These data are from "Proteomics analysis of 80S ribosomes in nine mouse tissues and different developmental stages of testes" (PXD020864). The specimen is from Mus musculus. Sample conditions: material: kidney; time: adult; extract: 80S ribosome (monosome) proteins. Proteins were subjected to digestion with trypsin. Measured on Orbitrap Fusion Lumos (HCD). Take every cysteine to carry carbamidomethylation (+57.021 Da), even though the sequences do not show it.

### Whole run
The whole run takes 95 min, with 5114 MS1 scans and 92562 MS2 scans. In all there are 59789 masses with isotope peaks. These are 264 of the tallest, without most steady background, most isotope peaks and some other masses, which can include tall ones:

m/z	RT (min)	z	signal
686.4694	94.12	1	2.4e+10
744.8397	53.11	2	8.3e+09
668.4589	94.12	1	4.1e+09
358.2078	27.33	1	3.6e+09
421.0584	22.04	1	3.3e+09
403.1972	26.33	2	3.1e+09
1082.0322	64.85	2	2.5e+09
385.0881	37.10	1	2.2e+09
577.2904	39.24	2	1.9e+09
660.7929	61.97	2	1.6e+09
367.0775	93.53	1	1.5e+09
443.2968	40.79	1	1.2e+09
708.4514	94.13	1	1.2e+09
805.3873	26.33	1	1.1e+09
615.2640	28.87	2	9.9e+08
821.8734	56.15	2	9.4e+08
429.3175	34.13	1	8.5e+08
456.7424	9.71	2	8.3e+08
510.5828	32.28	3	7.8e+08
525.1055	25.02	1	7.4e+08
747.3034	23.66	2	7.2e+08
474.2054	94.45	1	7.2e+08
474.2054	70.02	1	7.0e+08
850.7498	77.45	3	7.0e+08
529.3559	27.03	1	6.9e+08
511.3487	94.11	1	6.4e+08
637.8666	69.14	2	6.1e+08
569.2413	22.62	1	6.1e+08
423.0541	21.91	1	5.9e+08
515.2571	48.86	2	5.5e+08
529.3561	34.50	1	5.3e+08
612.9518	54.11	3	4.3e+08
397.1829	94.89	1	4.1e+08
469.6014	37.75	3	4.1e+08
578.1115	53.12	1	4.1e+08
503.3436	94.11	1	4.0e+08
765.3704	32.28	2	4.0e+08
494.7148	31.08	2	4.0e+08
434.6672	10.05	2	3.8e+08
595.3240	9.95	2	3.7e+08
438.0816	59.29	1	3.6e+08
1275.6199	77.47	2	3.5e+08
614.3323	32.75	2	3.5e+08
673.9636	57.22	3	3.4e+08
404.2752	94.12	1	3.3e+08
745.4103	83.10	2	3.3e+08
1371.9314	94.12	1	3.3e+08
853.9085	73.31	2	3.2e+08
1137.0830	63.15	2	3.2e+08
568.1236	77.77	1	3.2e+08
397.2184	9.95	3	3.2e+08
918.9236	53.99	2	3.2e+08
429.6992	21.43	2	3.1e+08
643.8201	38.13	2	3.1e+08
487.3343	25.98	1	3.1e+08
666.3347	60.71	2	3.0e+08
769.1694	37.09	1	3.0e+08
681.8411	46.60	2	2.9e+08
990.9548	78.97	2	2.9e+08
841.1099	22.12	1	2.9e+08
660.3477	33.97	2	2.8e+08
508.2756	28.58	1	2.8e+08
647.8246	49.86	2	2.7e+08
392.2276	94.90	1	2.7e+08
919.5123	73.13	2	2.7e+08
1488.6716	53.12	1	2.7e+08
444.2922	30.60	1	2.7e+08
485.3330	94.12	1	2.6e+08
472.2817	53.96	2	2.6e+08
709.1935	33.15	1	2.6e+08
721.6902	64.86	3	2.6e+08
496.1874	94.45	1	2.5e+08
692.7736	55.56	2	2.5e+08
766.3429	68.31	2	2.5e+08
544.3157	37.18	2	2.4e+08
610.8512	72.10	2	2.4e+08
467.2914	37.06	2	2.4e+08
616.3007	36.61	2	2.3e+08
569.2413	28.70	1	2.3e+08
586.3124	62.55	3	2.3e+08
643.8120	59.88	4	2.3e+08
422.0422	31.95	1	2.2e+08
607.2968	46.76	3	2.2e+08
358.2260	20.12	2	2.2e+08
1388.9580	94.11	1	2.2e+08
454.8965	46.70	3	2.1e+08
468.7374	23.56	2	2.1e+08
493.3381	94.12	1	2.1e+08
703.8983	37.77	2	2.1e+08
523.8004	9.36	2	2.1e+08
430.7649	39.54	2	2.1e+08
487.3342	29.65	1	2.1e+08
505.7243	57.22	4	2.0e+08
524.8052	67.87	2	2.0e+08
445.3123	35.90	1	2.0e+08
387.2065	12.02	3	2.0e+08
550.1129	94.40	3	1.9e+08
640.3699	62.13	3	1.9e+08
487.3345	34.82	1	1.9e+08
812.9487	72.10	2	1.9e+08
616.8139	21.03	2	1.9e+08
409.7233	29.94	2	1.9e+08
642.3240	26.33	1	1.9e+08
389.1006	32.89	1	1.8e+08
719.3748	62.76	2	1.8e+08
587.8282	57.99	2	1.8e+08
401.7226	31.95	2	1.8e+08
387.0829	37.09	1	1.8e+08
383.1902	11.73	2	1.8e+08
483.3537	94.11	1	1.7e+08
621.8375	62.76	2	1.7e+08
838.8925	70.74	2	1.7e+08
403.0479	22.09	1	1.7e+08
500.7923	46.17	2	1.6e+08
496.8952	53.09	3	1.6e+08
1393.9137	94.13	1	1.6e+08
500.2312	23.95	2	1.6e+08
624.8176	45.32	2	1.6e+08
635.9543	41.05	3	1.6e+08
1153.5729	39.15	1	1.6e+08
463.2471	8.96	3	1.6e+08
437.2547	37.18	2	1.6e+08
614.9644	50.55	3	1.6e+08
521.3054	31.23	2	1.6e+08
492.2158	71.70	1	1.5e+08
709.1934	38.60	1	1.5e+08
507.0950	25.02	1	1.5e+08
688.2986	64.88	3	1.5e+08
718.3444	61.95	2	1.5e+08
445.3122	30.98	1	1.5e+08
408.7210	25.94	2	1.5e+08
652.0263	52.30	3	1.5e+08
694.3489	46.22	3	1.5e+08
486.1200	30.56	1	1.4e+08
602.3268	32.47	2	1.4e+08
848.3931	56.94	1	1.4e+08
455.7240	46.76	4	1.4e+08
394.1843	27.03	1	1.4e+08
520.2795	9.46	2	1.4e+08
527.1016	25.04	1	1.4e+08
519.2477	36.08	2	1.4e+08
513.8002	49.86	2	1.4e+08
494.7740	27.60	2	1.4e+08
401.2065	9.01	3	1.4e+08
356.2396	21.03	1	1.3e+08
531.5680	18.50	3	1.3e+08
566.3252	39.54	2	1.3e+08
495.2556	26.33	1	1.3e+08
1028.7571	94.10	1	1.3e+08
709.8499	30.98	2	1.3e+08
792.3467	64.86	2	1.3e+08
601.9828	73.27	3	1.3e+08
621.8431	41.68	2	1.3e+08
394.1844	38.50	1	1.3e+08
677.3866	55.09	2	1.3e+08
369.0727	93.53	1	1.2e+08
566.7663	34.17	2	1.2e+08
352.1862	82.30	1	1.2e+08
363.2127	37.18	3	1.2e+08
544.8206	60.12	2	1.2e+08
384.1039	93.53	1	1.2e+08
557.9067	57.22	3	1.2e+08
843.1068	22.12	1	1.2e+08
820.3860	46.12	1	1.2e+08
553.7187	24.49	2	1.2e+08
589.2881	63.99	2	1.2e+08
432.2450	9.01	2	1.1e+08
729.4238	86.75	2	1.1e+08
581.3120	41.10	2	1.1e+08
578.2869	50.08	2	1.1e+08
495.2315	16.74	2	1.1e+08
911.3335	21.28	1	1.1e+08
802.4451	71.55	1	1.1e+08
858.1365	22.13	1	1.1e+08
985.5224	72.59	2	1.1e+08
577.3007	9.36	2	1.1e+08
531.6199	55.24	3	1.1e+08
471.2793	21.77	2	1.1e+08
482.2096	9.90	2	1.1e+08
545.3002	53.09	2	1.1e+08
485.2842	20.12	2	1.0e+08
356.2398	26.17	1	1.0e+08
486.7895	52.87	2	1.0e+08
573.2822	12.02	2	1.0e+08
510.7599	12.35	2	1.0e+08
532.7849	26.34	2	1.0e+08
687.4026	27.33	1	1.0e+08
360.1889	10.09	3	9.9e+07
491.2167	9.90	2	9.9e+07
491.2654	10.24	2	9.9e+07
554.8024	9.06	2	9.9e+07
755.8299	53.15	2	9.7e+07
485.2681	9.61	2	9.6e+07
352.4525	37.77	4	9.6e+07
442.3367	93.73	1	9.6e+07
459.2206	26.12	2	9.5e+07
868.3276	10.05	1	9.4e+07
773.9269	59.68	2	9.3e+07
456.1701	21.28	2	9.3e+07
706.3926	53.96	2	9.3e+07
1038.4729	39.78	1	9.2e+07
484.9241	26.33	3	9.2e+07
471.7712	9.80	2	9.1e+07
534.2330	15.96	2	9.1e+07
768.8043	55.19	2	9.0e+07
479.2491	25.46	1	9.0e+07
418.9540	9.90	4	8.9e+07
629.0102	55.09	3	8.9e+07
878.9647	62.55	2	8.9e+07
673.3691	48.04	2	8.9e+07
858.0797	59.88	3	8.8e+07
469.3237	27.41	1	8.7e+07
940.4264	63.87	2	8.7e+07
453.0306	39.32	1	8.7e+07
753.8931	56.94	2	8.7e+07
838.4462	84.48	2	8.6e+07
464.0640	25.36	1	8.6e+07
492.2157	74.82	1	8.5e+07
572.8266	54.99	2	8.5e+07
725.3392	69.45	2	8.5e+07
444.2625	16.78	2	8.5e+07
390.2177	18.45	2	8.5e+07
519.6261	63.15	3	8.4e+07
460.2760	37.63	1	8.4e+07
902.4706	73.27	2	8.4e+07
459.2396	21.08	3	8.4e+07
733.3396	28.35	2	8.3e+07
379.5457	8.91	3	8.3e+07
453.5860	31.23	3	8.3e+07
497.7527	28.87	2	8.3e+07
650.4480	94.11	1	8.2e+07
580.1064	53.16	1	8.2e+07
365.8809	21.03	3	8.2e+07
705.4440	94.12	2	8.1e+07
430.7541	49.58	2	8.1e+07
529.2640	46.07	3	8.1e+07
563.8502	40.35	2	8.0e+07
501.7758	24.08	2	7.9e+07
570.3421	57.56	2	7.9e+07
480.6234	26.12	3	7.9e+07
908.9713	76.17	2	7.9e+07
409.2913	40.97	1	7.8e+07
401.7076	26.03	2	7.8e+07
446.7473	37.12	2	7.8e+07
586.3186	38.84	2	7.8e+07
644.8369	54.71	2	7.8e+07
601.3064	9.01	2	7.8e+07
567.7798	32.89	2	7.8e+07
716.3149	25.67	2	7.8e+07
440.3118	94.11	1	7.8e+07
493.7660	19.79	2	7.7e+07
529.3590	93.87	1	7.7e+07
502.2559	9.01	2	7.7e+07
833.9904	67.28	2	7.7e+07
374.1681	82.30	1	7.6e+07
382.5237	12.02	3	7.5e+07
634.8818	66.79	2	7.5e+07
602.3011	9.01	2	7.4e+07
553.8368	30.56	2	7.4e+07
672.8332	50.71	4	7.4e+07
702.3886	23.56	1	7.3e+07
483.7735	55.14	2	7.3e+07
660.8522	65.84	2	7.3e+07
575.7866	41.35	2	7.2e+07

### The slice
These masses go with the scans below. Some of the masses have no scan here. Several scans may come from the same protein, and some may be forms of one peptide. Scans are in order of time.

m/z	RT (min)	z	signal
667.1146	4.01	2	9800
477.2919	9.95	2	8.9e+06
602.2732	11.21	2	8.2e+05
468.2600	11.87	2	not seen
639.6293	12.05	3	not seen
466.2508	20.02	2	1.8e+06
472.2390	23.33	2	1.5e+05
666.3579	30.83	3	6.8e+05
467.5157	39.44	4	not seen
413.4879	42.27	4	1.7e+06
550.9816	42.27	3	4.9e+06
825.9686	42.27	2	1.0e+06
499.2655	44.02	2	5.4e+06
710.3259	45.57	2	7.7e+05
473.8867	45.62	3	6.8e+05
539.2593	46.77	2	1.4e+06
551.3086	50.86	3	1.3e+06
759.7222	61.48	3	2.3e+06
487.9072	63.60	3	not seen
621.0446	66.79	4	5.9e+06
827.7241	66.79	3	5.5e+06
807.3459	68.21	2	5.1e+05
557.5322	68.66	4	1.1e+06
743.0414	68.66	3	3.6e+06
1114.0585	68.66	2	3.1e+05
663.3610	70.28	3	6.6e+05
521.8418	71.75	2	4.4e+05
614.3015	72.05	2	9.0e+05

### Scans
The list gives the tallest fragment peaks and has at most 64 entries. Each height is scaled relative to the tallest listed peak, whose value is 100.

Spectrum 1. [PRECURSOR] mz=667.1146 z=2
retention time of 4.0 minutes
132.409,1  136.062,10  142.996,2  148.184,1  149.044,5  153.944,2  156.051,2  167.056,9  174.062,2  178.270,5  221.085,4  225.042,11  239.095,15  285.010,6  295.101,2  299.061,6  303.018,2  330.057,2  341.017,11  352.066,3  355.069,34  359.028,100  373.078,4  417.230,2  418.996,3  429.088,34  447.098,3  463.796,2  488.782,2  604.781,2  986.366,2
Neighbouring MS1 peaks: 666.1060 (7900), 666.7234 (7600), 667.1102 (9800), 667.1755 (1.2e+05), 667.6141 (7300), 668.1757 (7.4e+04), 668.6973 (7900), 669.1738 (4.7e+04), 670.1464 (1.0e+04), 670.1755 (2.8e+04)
Peak identities: no ion series assigned
Best candidate: unassigned

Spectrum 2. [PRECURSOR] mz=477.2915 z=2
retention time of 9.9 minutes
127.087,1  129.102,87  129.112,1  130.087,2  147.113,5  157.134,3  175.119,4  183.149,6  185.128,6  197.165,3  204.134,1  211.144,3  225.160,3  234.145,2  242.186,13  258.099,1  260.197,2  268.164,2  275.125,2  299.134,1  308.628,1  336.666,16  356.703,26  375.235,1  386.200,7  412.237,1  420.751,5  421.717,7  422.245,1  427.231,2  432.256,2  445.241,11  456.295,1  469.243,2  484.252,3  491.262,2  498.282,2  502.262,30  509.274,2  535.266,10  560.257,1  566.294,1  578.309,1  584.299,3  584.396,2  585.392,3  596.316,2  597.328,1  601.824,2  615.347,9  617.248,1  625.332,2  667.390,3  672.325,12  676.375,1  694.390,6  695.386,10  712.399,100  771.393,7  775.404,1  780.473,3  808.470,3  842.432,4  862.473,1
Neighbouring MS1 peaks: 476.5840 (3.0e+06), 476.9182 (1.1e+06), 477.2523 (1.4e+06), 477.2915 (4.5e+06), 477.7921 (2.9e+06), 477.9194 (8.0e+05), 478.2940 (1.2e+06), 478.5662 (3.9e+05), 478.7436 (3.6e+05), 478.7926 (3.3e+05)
Peak identities: 147.11 (y1); 204.13 (y2); 445.24 (y5); 502.26 (y6); 615.35 (y7); 712.40 (y8); 356.70 (y8++); 420.75 (y9++); 242.19 (b2); 129.10 (y1-H2O); 130.09 (y1-NH3); 427.23 (y5-H2O); 484.25 (y6-H2O); 694.39 (y8-H2O); 412.24 (y9-NH3++); 225.16 (b2-NH3); 183.15 (int. PL-CO); 211.14 (int. PL); 268.16 (int. PLG); 299.13 (int. GPGS); 509.27 (int. PLGPGS)
Best candidate: LKPLGPGSGK [almost certain, 99%]

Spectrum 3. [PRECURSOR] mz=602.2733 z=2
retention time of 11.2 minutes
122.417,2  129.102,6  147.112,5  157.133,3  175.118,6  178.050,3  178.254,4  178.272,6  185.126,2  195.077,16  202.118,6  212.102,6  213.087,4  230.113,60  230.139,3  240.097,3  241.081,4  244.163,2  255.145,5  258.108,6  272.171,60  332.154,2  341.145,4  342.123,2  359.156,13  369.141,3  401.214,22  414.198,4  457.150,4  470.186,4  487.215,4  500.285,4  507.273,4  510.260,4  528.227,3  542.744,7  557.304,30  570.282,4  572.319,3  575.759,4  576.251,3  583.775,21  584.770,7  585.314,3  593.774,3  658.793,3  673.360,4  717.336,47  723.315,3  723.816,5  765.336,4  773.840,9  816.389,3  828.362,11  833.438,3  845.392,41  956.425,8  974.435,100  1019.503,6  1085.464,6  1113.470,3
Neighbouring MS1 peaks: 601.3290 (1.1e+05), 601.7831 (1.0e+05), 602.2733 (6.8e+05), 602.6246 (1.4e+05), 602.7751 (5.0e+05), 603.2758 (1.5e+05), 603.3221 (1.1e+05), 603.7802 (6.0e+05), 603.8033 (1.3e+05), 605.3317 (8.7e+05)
Peak identities: 175.12 (y1); 272.17 (y2); 401.21 (y3); 500.29 (y4); 557.30 (y5); 717.34 (y6); 845.39 (y7); 974.44 (y8); 230.11 (b2); 359.16 (b3); 487.22 (b4); 255.15 (y2-NH3); 828.36 (y7-NH3); 414.20 (y7-H2O++); 956.43 (y8-H2O); 1085.46 (y9-NH3); 542.74 (y9-H2O++); 212.10 (b2-H2O); 213.09 (b2-NH3); 341.15 (b3-H2O); 470.19 (b4-NH3); 202.12 (a2); 240.10 (int. QE-H2O); 258.11 (int. QE)
Best candidate: TQEQCGVEPR [almost certain, 99%]

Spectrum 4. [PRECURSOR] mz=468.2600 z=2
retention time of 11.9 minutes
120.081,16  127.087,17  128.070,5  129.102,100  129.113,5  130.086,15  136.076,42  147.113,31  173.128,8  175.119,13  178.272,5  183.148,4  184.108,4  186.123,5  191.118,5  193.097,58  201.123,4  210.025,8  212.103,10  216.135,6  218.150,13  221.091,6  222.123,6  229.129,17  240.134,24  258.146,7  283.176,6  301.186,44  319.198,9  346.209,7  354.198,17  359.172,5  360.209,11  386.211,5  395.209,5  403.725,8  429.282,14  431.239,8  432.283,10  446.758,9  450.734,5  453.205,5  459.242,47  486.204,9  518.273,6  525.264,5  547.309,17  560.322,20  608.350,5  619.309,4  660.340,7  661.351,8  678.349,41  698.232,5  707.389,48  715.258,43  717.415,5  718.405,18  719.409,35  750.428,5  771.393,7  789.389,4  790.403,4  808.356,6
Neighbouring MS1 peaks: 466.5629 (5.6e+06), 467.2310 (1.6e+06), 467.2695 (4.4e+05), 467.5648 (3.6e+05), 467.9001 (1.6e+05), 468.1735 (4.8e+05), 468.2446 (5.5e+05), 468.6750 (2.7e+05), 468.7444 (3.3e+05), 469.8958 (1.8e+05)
Peak identities: 147.11 (y1); 301.19 (y3); 429.28 (y4); 560.32 (y5); 707.39 (y6); 354.20 (y6++); 229.13 (b2); 395.21 (b7++); 129.10 (y1-H2O); 130.09 (y1-NH3); 186.12 (y2-H2O); 283.18 (y3-H2O); 212.10 (b2-NH3); 359.17 (b3-NH3); 771.39 (b7-H2O); 120.08 (F immonium)
Best candidate: (carb)-GKFMKPGK [about even, 45%]; else GK(carb)FMKPGK [about even, 40%]; else anything else [less likely, 15%]

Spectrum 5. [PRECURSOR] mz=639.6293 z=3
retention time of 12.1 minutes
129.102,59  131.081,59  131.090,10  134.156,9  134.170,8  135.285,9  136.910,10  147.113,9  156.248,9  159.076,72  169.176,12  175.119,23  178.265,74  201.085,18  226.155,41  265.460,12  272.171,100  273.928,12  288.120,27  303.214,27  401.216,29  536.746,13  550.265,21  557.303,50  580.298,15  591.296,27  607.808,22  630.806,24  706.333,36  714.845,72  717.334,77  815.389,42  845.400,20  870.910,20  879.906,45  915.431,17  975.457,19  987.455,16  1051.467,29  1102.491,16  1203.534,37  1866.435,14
Compared with scan 3, the neutral mass is about 713.33 Da heavier. Recurring here: scan 3's y1, y2, y3, y5, y6 and y7.
Peak identities: 175.12 (y1); 272.17 (y2); 401.22 (y3); 557.30 (y5); 717.33 (y6); 845.40 (y7); 1102.49 (y9); 1203.53 (y10); 714.85 (y12++); 879.91 (y15++); 915.43 (y16++); 159.08 (b2); 288.12 (b3); 815.39 (b8); 536.75 (b10++); 706.33 (y12-NH3++); 870.91 (y15-H2O++); 131.08 (a2); 201.09 (int. AE); 226.16 (int. PK)
Best candidate: SAESNPKTQEQCGVEPR [almost certain, 99%]

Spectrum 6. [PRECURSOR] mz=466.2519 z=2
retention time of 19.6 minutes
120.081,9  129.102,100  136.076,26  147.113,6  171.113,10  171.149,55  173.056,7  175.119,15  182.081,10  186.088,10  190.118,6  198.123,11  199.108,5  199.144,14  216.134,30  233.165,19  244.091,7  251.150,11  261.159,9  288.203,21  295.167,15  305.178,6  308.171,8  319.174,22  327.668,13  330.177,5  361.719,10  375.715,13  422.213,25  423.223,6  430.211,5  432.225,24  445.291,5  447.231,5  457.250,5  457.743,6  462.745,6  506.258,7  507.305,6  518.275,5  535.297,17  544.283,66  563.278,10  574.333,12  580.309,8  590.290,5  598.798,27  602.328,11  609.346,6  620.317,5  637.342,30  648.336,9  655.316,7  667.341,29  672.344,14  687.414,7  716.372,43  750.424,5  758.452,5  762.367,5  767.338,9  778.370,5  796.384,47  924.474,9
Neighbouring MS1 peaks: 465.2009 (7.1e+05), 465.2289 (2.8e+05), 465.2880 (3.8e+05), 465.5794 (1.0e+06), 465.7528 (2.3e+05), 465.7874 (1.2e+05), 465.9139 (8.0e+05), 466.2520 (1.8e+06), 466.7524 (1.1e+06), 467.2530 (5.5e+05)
Peak identities: 182.08 (y1); 295.17 (y2); 432.23 (y3); 602.33 (y5); 716.37 (y6); 216.13 (b2); 330.18 (b3); 637.34 (b6); 319.17 (b6++); 750.42 (b7); 375.72 (b7++); 198.12 (b2-H2O); 199.11 (b2-NH3); 620.32 (b6-NH3); 609.35 (a6); 457.25 (prec-H2O++); 457.74 (prec-NH3++); 308.17 (int. GIH); 422.21 (int. NGIH); 136.08 (Y immonium)
Best candidate: SKNGIHLY [highly likely, 95%]

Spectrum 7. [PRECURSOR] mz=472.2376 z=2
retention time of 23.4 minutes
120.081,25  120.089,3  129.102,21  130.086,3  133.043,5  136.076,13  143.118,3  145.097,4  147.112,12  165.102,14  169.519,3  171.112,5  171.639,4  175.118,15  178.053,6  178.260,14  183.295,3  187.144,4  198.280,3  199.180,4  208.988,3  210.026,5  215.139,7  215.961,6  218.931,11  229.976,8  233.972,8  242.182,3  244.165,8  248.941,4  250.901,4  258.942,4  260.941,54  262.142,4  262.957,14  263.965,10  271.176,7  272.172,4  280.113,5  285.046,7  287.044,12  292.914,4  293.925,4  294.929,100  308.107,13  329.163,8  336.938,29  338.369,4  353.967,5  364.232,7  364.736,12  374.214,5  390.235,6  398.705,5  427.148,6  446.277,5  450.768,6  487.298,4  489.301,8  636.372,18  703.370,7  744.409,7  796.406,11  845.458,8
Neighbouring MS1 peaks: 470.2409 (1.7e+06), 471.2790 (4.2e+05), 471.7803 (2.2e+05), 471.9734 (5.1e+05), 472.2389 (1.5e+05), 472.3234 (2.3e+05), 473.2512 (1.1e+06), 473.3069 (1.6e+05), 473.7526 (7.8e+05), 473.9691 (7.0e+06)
Peak identities: 147.11 (y1); 262.14 (y2); 390.24 (y3); 489.30 (y4); 636.37 (y5); 796.41 (y6); 398.71 (y6++); 308.11 (b2); 129.10 (y1-H2O); 130.09 (y1-NH3); 280.11 (a2); 120.08 (F immonium); 133.04 (C(cam) immonium)
Best candidate: FCFVKDK [almost certain, 99%]

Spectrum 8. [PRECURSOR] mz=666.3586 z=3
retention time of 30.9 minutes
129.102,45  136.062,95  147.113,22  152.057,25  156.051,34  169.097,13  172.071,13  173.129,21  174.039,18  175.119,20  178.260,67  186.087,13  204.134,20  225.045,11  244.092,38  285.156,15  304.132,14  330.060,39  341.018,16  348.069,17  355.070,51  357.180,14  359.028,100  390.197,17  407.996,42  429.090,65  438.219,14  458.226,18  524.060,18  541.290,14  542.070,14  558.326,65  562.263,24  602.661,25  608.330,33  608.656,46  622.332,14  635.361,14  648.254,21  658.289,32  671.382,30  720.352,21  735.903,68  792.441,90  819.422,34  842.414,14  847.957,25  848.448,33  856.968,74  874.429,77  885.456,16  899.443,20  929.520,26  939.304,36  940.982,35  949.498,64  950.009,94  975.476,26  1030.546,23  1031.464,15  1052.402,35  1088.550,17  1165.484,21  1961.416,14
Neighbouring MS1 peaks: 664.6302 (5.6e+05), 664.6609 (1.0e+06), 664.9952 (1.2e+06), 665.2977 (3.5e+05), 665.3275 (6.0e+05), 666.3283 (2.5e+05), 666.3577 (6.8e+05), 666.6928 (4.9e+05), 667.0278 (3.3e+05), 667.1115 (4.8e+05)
Peak identities: 147.11 (y1); 204.13 (y2); 390.20 (y4); 720.35 (y7); 819.42 (y8); 671.38 (y13++); 735.90 (y14++); 792.44 (y15++); 856.97 (y16++); 949.50 (y18++); 285.16 (b3); 847.96 (y16-H2O++); 848.45 (y16-NH3++); 940.98 (y18-NH3++); 129.10 (a2); 244.09 (int. GEG)
Best candidate: VGQEIEVRPGIVSKDGEGK [almost certain, 99%]

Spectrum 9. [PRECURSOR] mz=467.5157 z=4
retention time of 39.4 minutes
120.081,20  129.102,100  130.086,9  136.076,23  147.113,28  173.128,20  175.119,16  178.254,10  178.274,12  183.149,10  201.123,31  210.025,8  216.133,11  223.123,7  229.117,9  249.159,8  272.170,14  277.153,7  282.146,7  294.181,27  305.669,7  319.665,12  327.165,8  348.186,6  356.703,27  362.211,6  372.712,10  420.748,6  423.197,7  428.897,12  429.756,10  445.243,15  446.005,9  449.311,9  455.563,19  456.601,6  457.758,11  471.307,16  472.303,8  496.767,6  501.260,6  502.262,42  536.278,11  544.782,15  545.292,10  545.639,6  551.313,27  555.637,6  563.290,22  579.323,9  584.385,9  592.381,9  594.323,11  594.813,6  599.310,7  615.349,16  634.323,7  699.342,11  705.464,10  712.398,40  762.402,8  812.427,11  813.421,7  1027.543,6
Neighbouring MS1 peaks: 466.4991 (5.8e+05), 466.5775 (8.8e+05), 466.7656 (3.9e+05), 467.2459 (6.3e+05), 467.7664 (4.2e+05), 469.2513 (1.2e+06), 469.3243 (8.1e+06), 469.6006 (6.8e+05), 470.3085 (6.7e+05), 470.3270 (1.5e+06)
Compared with scan 2, this peptide measures about 913.47 Da heavier. The peaks in common include scan 2's y1, y5, y6, y7, y8, y8++ and y9++.
Peak identities: 147.11 (y1); 348.19 (y4); 445.24 (y5); 223.12 (y5++); 502.26 (y6); 615.35 (y7); 712.40 (y8); 356.70 (y8++); 420.75 (y9++); 551.31 (y16+++); 216.13 (b2); 501.26 (b5); 319.67 (b6++); 1027.54 (b9); 129.10 (y1-H2O); 130.09 (y1-NH3); 423.20 (int. N(deam)GIH); 136.08 (Y immonium)
Best candidate: SKN(deam)GIHLYLKPLGPGSGK [highly likely, 95%]

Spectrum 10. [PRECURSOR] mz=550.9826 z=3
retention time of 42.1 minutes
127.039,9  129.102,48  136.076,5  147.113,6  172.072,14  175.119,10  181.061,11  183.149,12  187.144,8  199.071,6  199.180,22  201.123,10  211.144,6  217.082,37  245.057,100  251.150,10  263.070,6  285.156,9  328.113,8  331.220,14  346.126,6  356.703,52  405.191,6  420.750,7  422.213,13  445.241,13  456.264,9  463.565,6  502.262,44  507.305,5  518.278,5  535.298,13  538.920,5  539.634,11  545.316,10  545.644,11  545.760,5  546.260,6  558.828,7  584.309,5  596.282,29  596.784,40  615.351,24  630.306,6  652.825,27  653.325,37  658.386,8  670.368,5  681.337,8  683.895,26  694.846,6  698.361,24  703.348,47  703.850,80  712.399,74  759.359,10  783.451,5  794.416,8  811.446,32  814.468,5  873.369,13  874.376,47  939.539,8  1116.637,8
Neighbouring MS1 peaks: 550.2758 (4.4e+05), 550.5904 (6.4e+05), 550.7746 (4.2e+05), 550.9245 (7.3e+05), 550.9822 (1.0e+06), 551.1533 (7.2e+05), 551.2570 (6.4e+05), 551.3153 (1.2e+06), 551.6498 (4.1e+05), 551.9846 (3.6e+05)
Compared with scan 2, the neutral mass is about 697.36 Da heavier. The peaks in common include scan 2's y1, y5, y6, y7, y8, y8++ and y9++. Moved by the same mass: scan 2's b2 to 939.54 (b8 here).
Peak identities: 147.11 (y1); 445.24 (y5); 502.26 (y6); 615.35 (y7); 712.40 (y8); 356.70 (y8++); 420.75 (y9++); 1116.64 (y11); 558.83 (y11++); 683.90 (y13++); 456.26 (y13+++); 172.07 (b2); 285.16 (b3); 422.21 (b4); 535.30 (b5); 698.36 (b6); 811.45 (b7); 939.54 (b8); 129.10 (y1-H2O); 405.19 (b4-NH3); 681.34 (b6-NH3); 794.42 (b7-NH3); 507.31 (a5); 670.37 (a6); 783.45 (a7); 136.08 (Y immonium)
Best candidate: NGIHLYLKPLGPGSGK [almost certain, 99%]

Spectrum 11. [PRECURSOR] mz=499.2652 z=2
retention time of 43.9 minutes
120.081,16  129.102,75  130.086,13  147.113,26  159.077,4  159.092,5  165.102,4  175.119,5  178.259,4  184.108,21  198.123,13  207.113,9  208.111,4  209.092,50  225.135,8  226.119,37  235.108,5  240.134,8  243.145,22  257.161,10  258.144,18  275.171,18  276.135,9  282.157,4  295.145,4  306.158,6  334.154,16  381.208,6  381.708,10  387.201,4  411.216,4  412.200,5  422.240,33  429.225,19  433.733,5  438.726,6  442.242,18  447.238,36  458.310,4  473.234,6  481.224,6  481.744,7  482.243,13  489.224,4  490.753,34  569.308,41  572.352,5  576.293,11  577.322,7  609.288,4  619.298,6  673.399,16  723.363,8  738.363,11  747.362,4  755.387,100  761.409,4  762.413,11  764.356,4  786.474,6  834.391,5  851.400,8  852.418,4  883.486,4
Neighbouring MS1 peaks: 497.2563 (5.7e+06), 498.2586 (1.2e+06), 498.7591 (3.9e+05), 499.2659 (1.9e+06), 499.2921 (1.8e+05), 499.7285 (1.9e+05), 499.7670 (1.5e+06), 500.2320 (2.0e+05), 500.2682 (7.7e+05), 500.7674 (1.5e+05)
Peak identities: 147.11 (y1); 275.17 (y2); 422.24 (y3); 569.31 (y4); 755.39 (y5); 883.49 (y6); 442.24 (y6++); 243.15 (b2); 429.23 (b3); 576.29 (b4); 723.36 (b5); 129.10 (y1-H2O); 130.09 (y1-NH3); 257.16 (y2-H2O); 258.14 (y2-NH3); 738.36 (y5-NH3); 433.73 (y6-NH3++); 225.14 (b2-H2O); 226.12 (b2-NH3); 411.22 (b3-H2O); 412.20 (b3-NH3); 834.39 (b6-NH3); 490.75 (prec-NH3++); 276.14 (int. FQ); 295.15 (int. FF); 306.16 (int. WF-CO); 334.15 (int. WF); 481.22 (int. WFF); 120.08 (F immonium); 159.09 (W immonium)
Best candidate: NKWFFQK [almost certain, 99%]

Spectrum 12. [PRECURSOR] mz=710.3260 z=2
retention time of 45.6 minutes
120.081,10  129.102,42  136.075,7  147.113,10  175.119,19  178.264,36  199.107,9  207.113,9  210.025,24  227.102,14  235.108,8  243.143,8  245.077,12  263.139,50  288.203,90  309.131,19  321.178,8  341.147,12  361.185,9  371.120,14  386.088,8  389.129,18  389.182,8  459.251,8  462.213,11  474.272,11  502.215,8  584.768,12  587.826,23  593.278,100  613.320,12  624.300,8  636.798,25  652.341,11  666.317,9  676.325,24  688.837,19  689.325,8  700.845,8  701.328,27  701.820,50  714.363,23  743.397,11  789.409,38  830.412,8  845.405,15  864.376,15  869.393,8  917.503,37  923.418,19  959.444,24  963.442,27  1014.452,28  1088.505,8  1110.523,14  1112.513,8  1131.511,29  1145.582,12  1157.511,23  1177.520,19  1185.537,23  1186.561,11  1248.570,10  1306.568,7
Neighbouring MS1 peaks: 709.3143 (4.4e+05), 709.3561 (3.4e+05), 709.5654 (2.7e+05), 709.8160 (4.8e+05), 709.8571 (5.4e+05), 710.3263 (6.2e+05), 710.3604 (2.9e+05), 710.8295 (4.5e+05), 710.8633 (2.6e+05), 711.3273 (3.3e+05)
Peak identities: 263.14 (y2); 613.32 (y5); 714.36 (y6); 845.41 (y7); 959.44 (y8); 1088.51 (y9); 1185.54 (y10); 593.28 (y10++); 636.80 (y11++); 235.11 (b2); 1157.51 (b10); 584.77 (y10-NH3++); 502.22 (b9-NH3++); 207.11 (a2); 701.33 (prec-H2O++); 701.82 (prec-NH3++); 341.15 (int. PEN); 120.08 (F immonium)
Best candidate: FSPENMTGRHPF [almost certain, 99%]

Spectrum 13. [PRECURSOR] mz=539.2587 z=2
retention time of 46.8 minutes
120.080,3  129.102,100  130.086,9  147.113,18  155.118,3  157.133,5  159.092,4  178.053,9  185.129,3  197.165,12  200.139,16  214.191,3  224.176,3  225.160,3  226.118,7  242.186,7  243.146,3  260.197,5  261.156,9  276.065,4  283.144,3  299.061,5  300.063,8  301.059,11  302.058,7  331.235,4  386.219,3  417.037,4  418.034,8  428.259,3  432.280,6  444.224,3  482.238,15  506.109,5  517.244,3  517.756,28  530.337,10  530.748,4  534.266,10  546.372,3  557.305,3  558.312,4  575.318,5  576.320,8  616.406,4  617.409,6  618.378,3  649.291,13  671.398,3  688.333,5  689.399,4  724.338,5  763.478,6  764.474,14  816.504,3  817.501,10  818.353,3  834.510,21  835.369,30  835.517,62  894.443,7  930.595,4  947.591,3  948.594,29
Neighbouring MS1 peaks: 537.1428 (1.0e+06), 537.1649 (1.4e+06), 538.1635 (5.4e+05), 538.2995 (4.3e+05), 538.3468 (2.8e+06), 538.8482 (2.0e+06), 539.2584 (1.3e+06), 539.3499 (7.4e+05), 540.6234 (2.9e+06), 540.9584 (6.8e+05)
Peak identities: 147.11 (y1); 261.16 (y2); 534.27 (y4); 649.29 (y5); 835.37 (y6); 482.24 (y7++); 243.15 (b2); 129.10 (y1-H2O); 130.09 (y1-NH3); 517.24 (y4-NH3); 818.35 (y6-NH3); 226.12 (b2-NH3); 530.75 (prec-NH3++); 159.09 (W immonium)
Best candidate: (carb)-AKWDSWNK [highly likely, 85%]; else anything else [less likely, 15%]

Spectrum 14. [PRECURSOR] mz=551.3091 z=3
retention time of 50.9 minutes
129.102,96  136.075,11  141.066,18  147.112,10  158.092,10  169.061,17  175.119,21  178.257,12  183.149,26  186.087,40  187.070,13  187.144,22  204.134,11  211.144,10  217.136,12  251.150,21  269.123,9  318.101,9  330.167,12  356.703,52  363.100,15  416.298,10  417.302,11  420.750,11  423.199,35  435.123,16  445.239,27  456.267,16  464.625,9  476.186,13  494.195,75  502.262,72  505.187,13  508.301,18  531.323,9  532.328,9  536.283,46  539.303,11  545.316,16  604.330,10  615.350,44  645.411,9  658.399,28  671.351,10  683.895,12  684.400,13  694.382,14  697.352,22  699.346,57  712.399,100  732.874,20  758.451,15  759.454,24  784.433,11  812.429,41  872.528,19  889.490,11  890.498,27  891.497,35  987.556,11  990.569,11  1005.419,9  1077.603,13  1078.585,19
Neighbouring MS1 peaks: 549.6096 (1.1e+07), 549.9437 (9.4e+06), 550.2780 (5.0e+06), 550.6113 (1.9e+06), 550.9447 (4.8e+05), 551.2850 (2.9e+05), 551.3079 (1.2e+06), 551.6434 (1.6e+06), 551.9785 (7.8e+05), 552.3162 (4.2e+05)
Relative to scan 10, the neutral mass is about 0.98 Da heavier. The peaks in common include that scan's y5, y6, y7, y8, y8++, y9++, y13++ and y13+++. Moved by the same mass: scan 10's b4 to 423.20, b5 to 536.28, b6 to 699.35, b7 to 812.43.
Peak identities: 147.11 (y1); 204.13 (y2); 445.24 (y5); 502.26 (y6); 615.35 (y7); 712.40 (y8); 356.70 (y8++); 420.75 (y9++); 683.90 (y13++); 456.27 (y13+++); 423.20 (b4); 536.28 (b5); 699.35 (b6); 812.43 (b7); 129.10 (y1-H2O); 694.38 (y8-H2O); 671.35 (a6); 784.43 (a7); 136.08 (Y immonium); 684.40 (y13++ isotope)
Best candidate: N(deam)GIHLYLKPLGPGSGK [almost certain, 98%]

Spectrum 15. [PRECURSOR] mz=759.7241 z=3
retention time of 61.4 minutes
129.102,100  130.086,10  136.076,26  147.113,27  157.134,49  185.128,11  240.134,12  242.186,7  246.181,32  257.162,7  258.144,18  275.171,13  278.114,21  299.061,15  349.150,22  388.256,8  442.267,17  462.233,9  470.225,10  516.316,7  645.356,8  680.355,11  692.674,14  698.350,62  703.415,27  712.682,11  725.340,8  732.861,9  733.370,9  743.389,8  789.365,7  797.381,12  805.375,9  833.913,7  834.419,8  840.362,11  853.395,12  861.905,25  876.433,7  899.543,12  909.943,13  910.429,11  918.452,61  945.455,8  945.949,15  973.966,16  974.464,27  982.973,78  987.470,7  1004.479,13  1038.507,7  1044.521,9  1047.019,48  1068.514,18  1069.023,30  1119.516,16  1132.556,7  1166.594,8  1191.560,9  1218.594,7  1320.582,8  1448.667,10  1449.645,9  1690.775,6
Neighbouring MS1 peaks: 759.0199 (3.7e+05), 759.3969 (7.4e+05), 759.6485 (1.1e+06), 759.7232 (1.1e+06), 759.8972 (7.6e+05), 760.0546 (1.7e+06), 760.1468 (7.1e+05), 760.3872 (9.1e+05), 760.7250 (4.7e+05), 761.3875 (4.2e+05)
Peak identities: 147.11 (y1); 275.17 (y2); 388.26 (y3); 516.32 (y4); 645.36 (y5); 732.86 (y11++); 797.38 (y12++); 861.91 (y13++); 918.45 (y14++); 982.97 (y15++); 1047.02 (y16++); 698.35 (y16+++); 185.13 (b2); 442.27 (b4); 945.46 (b15++); 129.10 (y1-H2O); 130.09 (y1-NH3); 257.16 (y2-H2O); 258.14 (y2-NH3); 853.40 (y13-NH3++); 909.94 (y14-NH3++); 973.97 (y15-H2O++); 974.46 (y15-NH3++); 1038.51 (y16-NH3++); 157.13 (a2); 242.19 (int. IK); 136.08 (Y immonium); 945.95 (b15++ isotope)
Best candidate: AIKELEEWYARQDEQLQK [almost certain, 99%]

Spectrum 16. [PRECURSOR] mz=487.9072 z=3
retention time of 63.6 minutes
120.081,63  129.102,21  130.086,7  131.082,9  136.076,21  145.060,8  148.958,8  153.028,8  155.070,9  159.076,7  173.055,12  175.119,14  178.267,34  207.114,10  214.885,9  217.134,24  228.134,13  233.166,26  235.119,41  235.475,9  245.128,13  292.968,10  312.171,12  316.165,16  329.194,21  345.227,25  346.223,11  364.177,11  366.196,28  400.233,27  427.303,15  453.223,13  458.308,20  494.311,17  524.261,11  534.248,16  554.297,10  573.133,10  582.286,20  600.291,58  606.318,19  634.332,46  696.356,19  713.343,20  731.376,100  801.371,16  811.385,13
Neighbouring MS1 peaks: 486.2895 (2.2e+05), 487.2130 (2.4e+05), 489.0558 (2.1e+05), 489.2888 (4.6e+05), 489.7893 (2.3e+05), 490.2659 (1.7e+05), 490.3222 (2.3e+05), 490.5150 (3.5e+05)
Peak identities: 175.12 (y1); 329.19 (y3); 400.23 (y4); 634.33 (y6); 731.38 (y7); 366.20 (y7++); 235.12 (b2); 453.22 (b4); 600.29 (b5); 312.17 (y3-NH3); 364.18 (b3-H2O); 582.29 (b5-H2O); 131.08 (int. SA-CO); 159.08 (int. SA); 217.13 (int. PF-CO); 245.13 (int. PF); 316.17 (int. PFA); 120.08 (F immonium)
Best candidate: HPFAFMPFSAGPR [almost certain, 99%]

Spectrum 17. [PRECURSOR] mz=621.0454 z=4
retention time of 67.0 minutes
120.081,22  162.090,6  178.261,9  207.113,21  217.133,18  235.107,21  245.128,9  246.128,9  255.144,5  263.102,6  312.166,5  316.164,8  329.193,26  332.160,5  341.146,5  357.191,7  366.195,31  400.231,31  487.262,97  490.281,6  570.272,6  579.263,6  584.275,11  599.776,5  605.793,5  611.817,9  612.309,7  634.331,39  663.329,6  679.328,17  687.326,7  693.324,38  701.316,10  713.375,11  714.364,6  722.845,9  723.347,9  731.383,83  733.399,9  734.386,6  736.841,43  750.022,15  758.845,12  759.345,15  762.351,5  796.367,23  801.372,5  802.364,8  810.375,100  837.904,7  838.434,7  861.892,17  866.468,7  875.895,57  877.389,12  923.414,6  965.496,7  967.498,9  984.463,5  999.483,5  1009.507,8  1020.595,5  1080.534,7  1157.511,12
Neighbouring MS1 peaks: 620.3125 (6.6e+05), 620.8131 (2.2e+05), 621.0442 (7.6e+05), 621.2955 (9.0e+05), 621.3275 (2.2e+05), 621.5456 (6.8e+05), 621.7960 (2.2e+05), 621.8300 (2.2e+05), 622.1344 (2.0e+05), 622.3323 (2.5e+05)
Against scan 16, this peptide measures about 1019.45 Da heavier. The peaks in common include that scan's y3, y4, y6, y7 and y7++.
Peak identities: 329.19 (y3); 400.23 (y4); 487.26 (y5); 634.33 (y6); 731.38 (y7); 366.20 (y7++); 1080.53 (y10); 584.28 (y21++++); 235.11 (b2); 332.16 (b3); 1157.51 (b10); 579.26 (b10++); 701.32 (b12++); 736.84 (b13++); 810.38 (b14++); 875.90 (b15++); 255.14 (y2-NH3); 312.17 (y3-NH3); 713.38 (y7-H2O); 714.36 (y7-NH3); 357.19 (y7-H2O++); 605.79 (y11-NH3++); 722.85 (y13-NH3++); 801.37 (b14-H2O++); 207.11 (a2); 217.13 (int. PF-CO); 245.13 (int. PF); 316.16 (int. PFA); 341.15 (int. PEN); 120.08 (F immonium); 723.35 (y13-NH3++ isotope)
Best candidate: FSPENMTGRHPFAFMPFSAGPR [almost certain, 99%]

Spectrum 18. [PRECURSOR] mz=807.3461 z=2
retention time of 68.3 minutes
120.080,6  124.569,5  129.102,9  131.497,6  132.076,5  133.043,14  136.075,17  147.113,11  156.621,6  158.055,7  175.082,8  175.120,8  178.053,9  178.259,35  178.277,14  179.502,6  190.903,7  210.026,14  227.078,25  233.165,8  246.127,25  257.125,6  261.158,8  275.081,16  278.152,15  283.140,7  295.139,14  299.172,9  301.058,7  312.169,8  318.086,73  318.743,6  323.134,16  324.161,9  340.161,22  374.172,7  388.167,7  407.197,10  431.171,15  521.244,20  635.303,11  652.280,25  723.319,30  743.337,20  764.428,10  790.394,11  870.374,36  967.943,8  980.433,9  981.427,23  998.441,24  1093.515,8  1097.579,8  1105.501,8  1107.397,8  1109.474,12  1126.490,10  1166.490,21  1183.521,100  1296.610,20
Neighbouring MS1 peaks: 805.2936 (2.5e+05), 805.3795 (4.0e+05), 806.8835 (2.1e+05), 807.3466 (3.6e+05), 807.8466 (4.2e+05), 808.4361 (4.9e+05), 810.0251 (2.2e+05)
Peak identities: 147.11 (y1); 278.15 (y2); 407.20 (y3); 521.24 (y4); 652.28 (y5); 723.32 (y6); 870.37 (y7); 998.44 (y8); 1126.49 (y9); 1183.52 (y10); 1296.61 (y11); 158.06 (b1); 318.09 (b2); 431.17 (b3); 129.10 (y1-H2O); 980.43 (y8-H2O); 981.43 (y8-NH3); 1109.47 (y9-NH3); 1166.49 (y10-NH3); 301.06 (b2-NH3); 257.13 (int. QQ); 299.17 (int. IGQ); 120.08 (F immonium); 133.04 (C(cam) immonium)
Best candidate: (carb)-NCIGQQFAMNEMK [highly likely, 90%]

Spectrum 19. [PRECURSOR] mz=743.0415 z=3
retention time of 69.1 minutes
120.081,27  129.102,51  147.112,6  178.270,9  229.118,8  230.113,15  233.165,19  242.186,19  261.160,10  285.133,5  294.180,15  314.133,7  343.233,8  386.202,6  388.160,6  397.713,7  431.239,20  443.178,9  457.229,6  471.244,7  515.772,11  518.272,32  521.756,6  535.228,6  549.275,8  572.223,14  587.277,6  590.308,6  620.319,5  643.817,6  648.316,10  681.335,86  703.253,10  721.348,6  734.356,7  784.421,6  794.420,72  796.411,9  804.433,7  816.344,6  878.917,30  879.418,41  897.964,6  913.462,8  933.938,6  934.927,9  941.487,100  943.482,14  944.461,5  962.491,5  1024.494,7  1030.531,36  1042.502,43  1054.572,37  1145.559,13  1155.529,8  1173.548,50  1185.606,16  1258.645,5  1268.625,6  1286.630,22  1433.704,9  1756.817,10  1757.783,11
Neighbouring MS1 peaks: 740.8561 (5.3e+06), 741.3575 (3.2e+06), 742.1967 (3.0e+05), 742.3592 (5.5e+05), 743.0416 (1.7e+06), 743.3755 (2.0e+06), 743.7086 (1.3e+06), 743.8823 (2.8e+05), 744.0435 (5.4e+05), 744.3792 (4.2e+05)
Peak identities: 147.11 (y1); 294.18 (y2); 431.24 (y3); 518.27 (y4); 681.34 (y5); 794.42 (y6); 397.71 (y6++); 941.49 (y7); 471.24 (y7++); 1054.57 (y8); 1185.61 (y9); 1756.82 (y14); 878.92 (y14++); 242.19 (b2); 343.23 (b3); 784.42 (b7); 913.46 (b8); 457.23 (b8++); 1042.50 (b9); 521.76 (b9++); 1173.55 (b10); 587.28 (b10++); 1286.63 (b11); 643.82 (b11++); 1433.70 (b12); 129.10 (y1-H2O); 933.94 (y15-H2O++); 1024.49 (b9-H2O); 1155.53 (b10-H2O); 1268.63 (b11-H2O); 230.11 (int. TQ); 233.17 (int. LF-CO); 261.16 (int. LF); 285.13 (int. HF); 314.13 (int. PTD); 388.16 (int. YSH); 443.18 (int. PTDE); 535.23 (int. YSHF); 572.22 (int. PTDEE); 120.08 (F immonium); 879.42 (y14++ isotope)
Best candidate: LKTQPTDEEMLFIYSHFK [almost certain, 99%]
Looks chimeric with: LDIDPETITWQR, 2+, precursor 743.88. Ions: 229.12 (b2); 590.31 (y4); 804.43 (y6); 1030.53 (y8); 1145.56 (y9); 1258.65 (y10)

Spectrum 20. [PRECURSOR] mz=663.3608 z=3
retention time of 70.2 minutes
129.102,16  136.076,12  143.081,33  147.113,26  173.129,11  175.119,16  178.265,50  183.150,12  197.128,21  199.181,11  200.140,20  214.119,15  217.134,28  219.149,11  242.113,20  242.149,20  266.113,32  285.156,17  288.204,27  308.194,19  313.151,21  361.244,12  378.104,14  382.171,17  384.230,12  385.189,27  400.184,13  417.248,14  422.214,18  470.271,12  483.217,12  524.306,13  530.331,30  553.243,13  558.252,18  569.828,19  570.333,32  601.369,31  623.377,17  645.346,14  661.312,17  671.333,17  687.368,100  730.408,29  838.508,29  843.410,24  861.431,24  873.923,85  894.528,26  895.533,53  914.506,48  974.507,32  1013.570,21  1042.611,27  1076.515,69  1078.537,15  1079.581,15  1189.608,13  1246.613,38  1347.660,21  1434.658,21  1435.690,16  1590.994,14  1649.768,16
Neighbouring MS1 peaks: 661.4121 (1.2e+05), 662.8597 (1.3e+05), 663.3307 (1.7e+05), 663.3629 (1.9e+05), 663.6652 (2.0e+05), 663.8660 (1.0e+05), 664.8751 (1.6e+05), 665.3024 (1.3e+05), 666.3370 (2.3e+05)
Peak identities: no ion series assigned
Best candidate: not identified

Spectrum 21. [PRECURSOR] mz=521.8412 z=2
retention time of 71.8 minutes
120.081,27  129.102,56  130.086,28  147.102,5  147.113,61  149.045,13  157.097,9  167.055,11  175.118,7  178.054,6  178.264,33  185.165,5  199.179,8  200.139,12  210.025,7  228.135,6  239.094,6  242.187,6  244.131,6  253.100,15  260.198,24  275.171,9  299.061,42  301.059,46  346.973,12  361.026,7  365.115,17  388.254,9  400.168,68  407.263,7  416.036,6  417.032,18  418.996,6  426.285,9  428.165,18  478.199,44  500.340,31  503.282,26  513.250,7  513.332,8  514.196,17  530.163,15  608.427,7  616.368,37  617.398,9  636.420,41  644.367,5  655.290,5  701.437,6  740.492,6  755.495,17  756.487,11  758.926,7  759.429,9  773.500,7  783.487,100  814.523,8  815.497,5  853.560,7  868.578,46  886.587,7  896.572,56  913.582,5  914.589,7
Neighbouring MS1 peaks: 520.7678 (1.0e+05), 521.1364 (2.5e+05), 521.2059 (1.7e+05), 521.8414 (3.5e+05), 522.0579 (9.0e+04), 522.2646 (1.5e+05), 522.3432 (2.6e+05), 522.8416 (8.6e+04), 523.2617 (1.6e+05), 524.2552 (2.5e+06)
Peak identities: 147.11 (y1); 260.20 (y2); 407.26 (y3); 617.40 (y5); 773.50 (y6); 886.59 (y7); 157.10 (b1); 426.29 (b3); 636.42 (b5); 783.49 (b6); 896.57 (b7); 130.09 (y1-NH3); 756.49 (y6-NH3); 129.10 (a1); 242.19 (a2); 608.43 (a5); 755.50 (a6); 868.58 (a7); 513.33 (prec-NH3++); 120.08 (F immonium)
Best candidate: (carb)-IIRPIFLK [more likely than not, 80%]; else anything else [less likely, 20%]

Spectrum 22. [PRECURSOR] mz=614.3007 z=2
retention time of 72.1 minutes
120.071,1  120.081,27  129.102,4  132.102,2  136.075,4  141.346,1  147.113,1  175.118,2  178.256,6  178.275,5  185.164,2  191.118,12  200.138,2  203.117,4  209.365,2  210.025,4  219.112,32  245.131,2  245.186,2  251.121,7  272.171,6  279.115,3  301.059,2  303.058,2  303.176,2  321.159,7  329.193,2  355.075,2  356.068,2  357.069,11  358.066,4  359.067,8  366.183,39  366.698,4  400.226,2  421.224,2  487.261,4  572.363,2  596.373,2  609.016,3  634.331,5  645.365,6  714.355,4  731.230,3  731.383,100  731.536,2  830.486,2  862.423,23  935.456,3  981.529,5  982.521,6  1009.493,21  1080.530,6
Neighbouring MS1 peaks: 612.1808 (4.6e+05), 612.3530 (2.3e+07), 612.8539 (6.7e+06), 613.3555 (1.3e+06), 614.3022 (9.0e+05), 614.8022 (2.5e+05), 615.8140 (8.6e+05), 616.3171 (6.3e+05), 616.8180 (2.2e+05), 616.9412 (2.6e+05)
Relative to scan 16, the neutral mass is about 234.11 Da lighter. Shared peaks include that scan's y1, y3, y4, y6 and y7. Moved by the same mass: that scan's b4 to 219.11 (b2 here), b5 to 366.18 (b3 here).
Peak identities: 175.12 (y1); 272.17 (y2); 329.19 (y3); 400.23 (y4); 487.26 (y5); 634.33 (y6); 731.38 (y7); 862.42 (y8); 1009.49 (y9); 1080.53 (y10); 219.11 (b2); 366.18 (b3); 714.36 (y7-NH3); 191.12 (a2); 245.13 (int. PF); 251.12 (int. FM-CO); 279.12 (int. FM); 120.08 (F immonium)
Best candidate: FAFMPFSAGPR [almost certain, 99%]

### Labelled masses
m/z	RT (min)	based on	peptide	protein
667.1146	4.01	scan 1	unknown	-
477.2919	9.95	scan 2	LKPLGPGSGK	Cyp4b1
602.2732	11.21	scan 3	TQEQCGVEPR	Ppp1r1a
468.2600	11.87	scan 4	(carb)-GKFMKPGK (site uncertain)	Rpl27
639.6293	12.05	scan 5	SAESNPKTQEQCGVEPR	Ppp1r1a
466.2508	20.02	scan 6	SKNGIHLY	Cyp4b1
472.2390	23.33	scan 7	FCFVKDK	Kyat1
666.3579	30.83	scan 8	VGQEIEVRPGIVSKDGEGK	Eif2s3y
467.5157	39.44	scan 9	SKN(deam)GIHLYLKPLGPGSGK	Cyp4b1
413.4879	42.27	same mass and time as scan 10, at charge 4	NGIHLYLKPLGPGSGK	Cyp4b1
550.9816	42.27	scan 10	NGIHLYLKPLGPGSGK	Cyp4b1
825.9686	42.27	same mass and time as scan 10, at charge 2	NGIHLYLKPLGPGSGK	Cyp4b1
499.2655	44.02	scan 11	NKWFFQK	Rpl27
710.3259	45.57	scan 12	FSPENMTGRHPF	Cyp4b1
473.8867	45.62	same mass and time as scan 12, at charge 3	FSPENMTGRHPF	Cyp4b1
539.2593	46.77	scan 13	(carb)-AKWDSWNK	Dbi
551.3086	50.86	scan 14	N(deam)GIHLYLKPLGPGSGK	Cyp4b1
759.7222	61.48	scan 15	AIKELEEWYARQDEQLQK	Clta
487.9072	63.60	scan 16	HPFAFMPFSAGPR	Cyp4b1
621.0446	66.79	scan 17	FSPENMTGRHPFAFMPFSAGPR	Cyp4b1
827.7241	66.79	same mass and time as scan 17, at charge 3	FSPENMTGRHPFAFMPFSAGPR	Cyp4b1
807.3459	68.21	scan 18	(carb)-NCIGQQFAMNEMK	Cyp4b1
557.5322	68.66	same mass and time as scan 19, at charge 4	LKTQPTDEEMLFIYSHFK	Dbi
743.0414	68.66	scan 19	LKTQPTDEEMLFIYSHFK	Dbi
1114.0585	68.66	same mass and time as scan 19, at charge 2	LKTQPTDEEMLFIYSHFK	Dbi
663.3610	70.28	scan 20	unknown	-
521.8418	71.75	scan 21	(carb)-IIRPIFLK (uncertain)	Reep5, if the peptide is right
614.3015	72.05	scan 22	FAFMPFSAGPR	Cyp4b1

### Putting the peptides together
- Scans 2, 6, 9, 10, 12, 14, 16, 17, 18 and 22: 9 peptides of Cytochrome P450 4B1 (Cyp4b1, Q64462). These scans cover residues 430-464 and 494-511 of its 511 residues.
- Scans 3 and 5: 2 peptides of Protein phosphatase 1 regulatory subunit 1A (Ppp1r1a, Q9ERT9). These scans cover residues 136-152 of its 171 residues.
- Scans 4 and 11: 2 peptides of Large ribosomal subunit protein eL27 (Rpl27, P61358). These scans cover residues 2-9 and 127-133 of its 136 residues.
- Scans 13 and 19: 2 peptides of Acyl-CoA-binding protein (Dbi, P31786). These scans cover residues 16-33 and 54-61 of its 87 residues.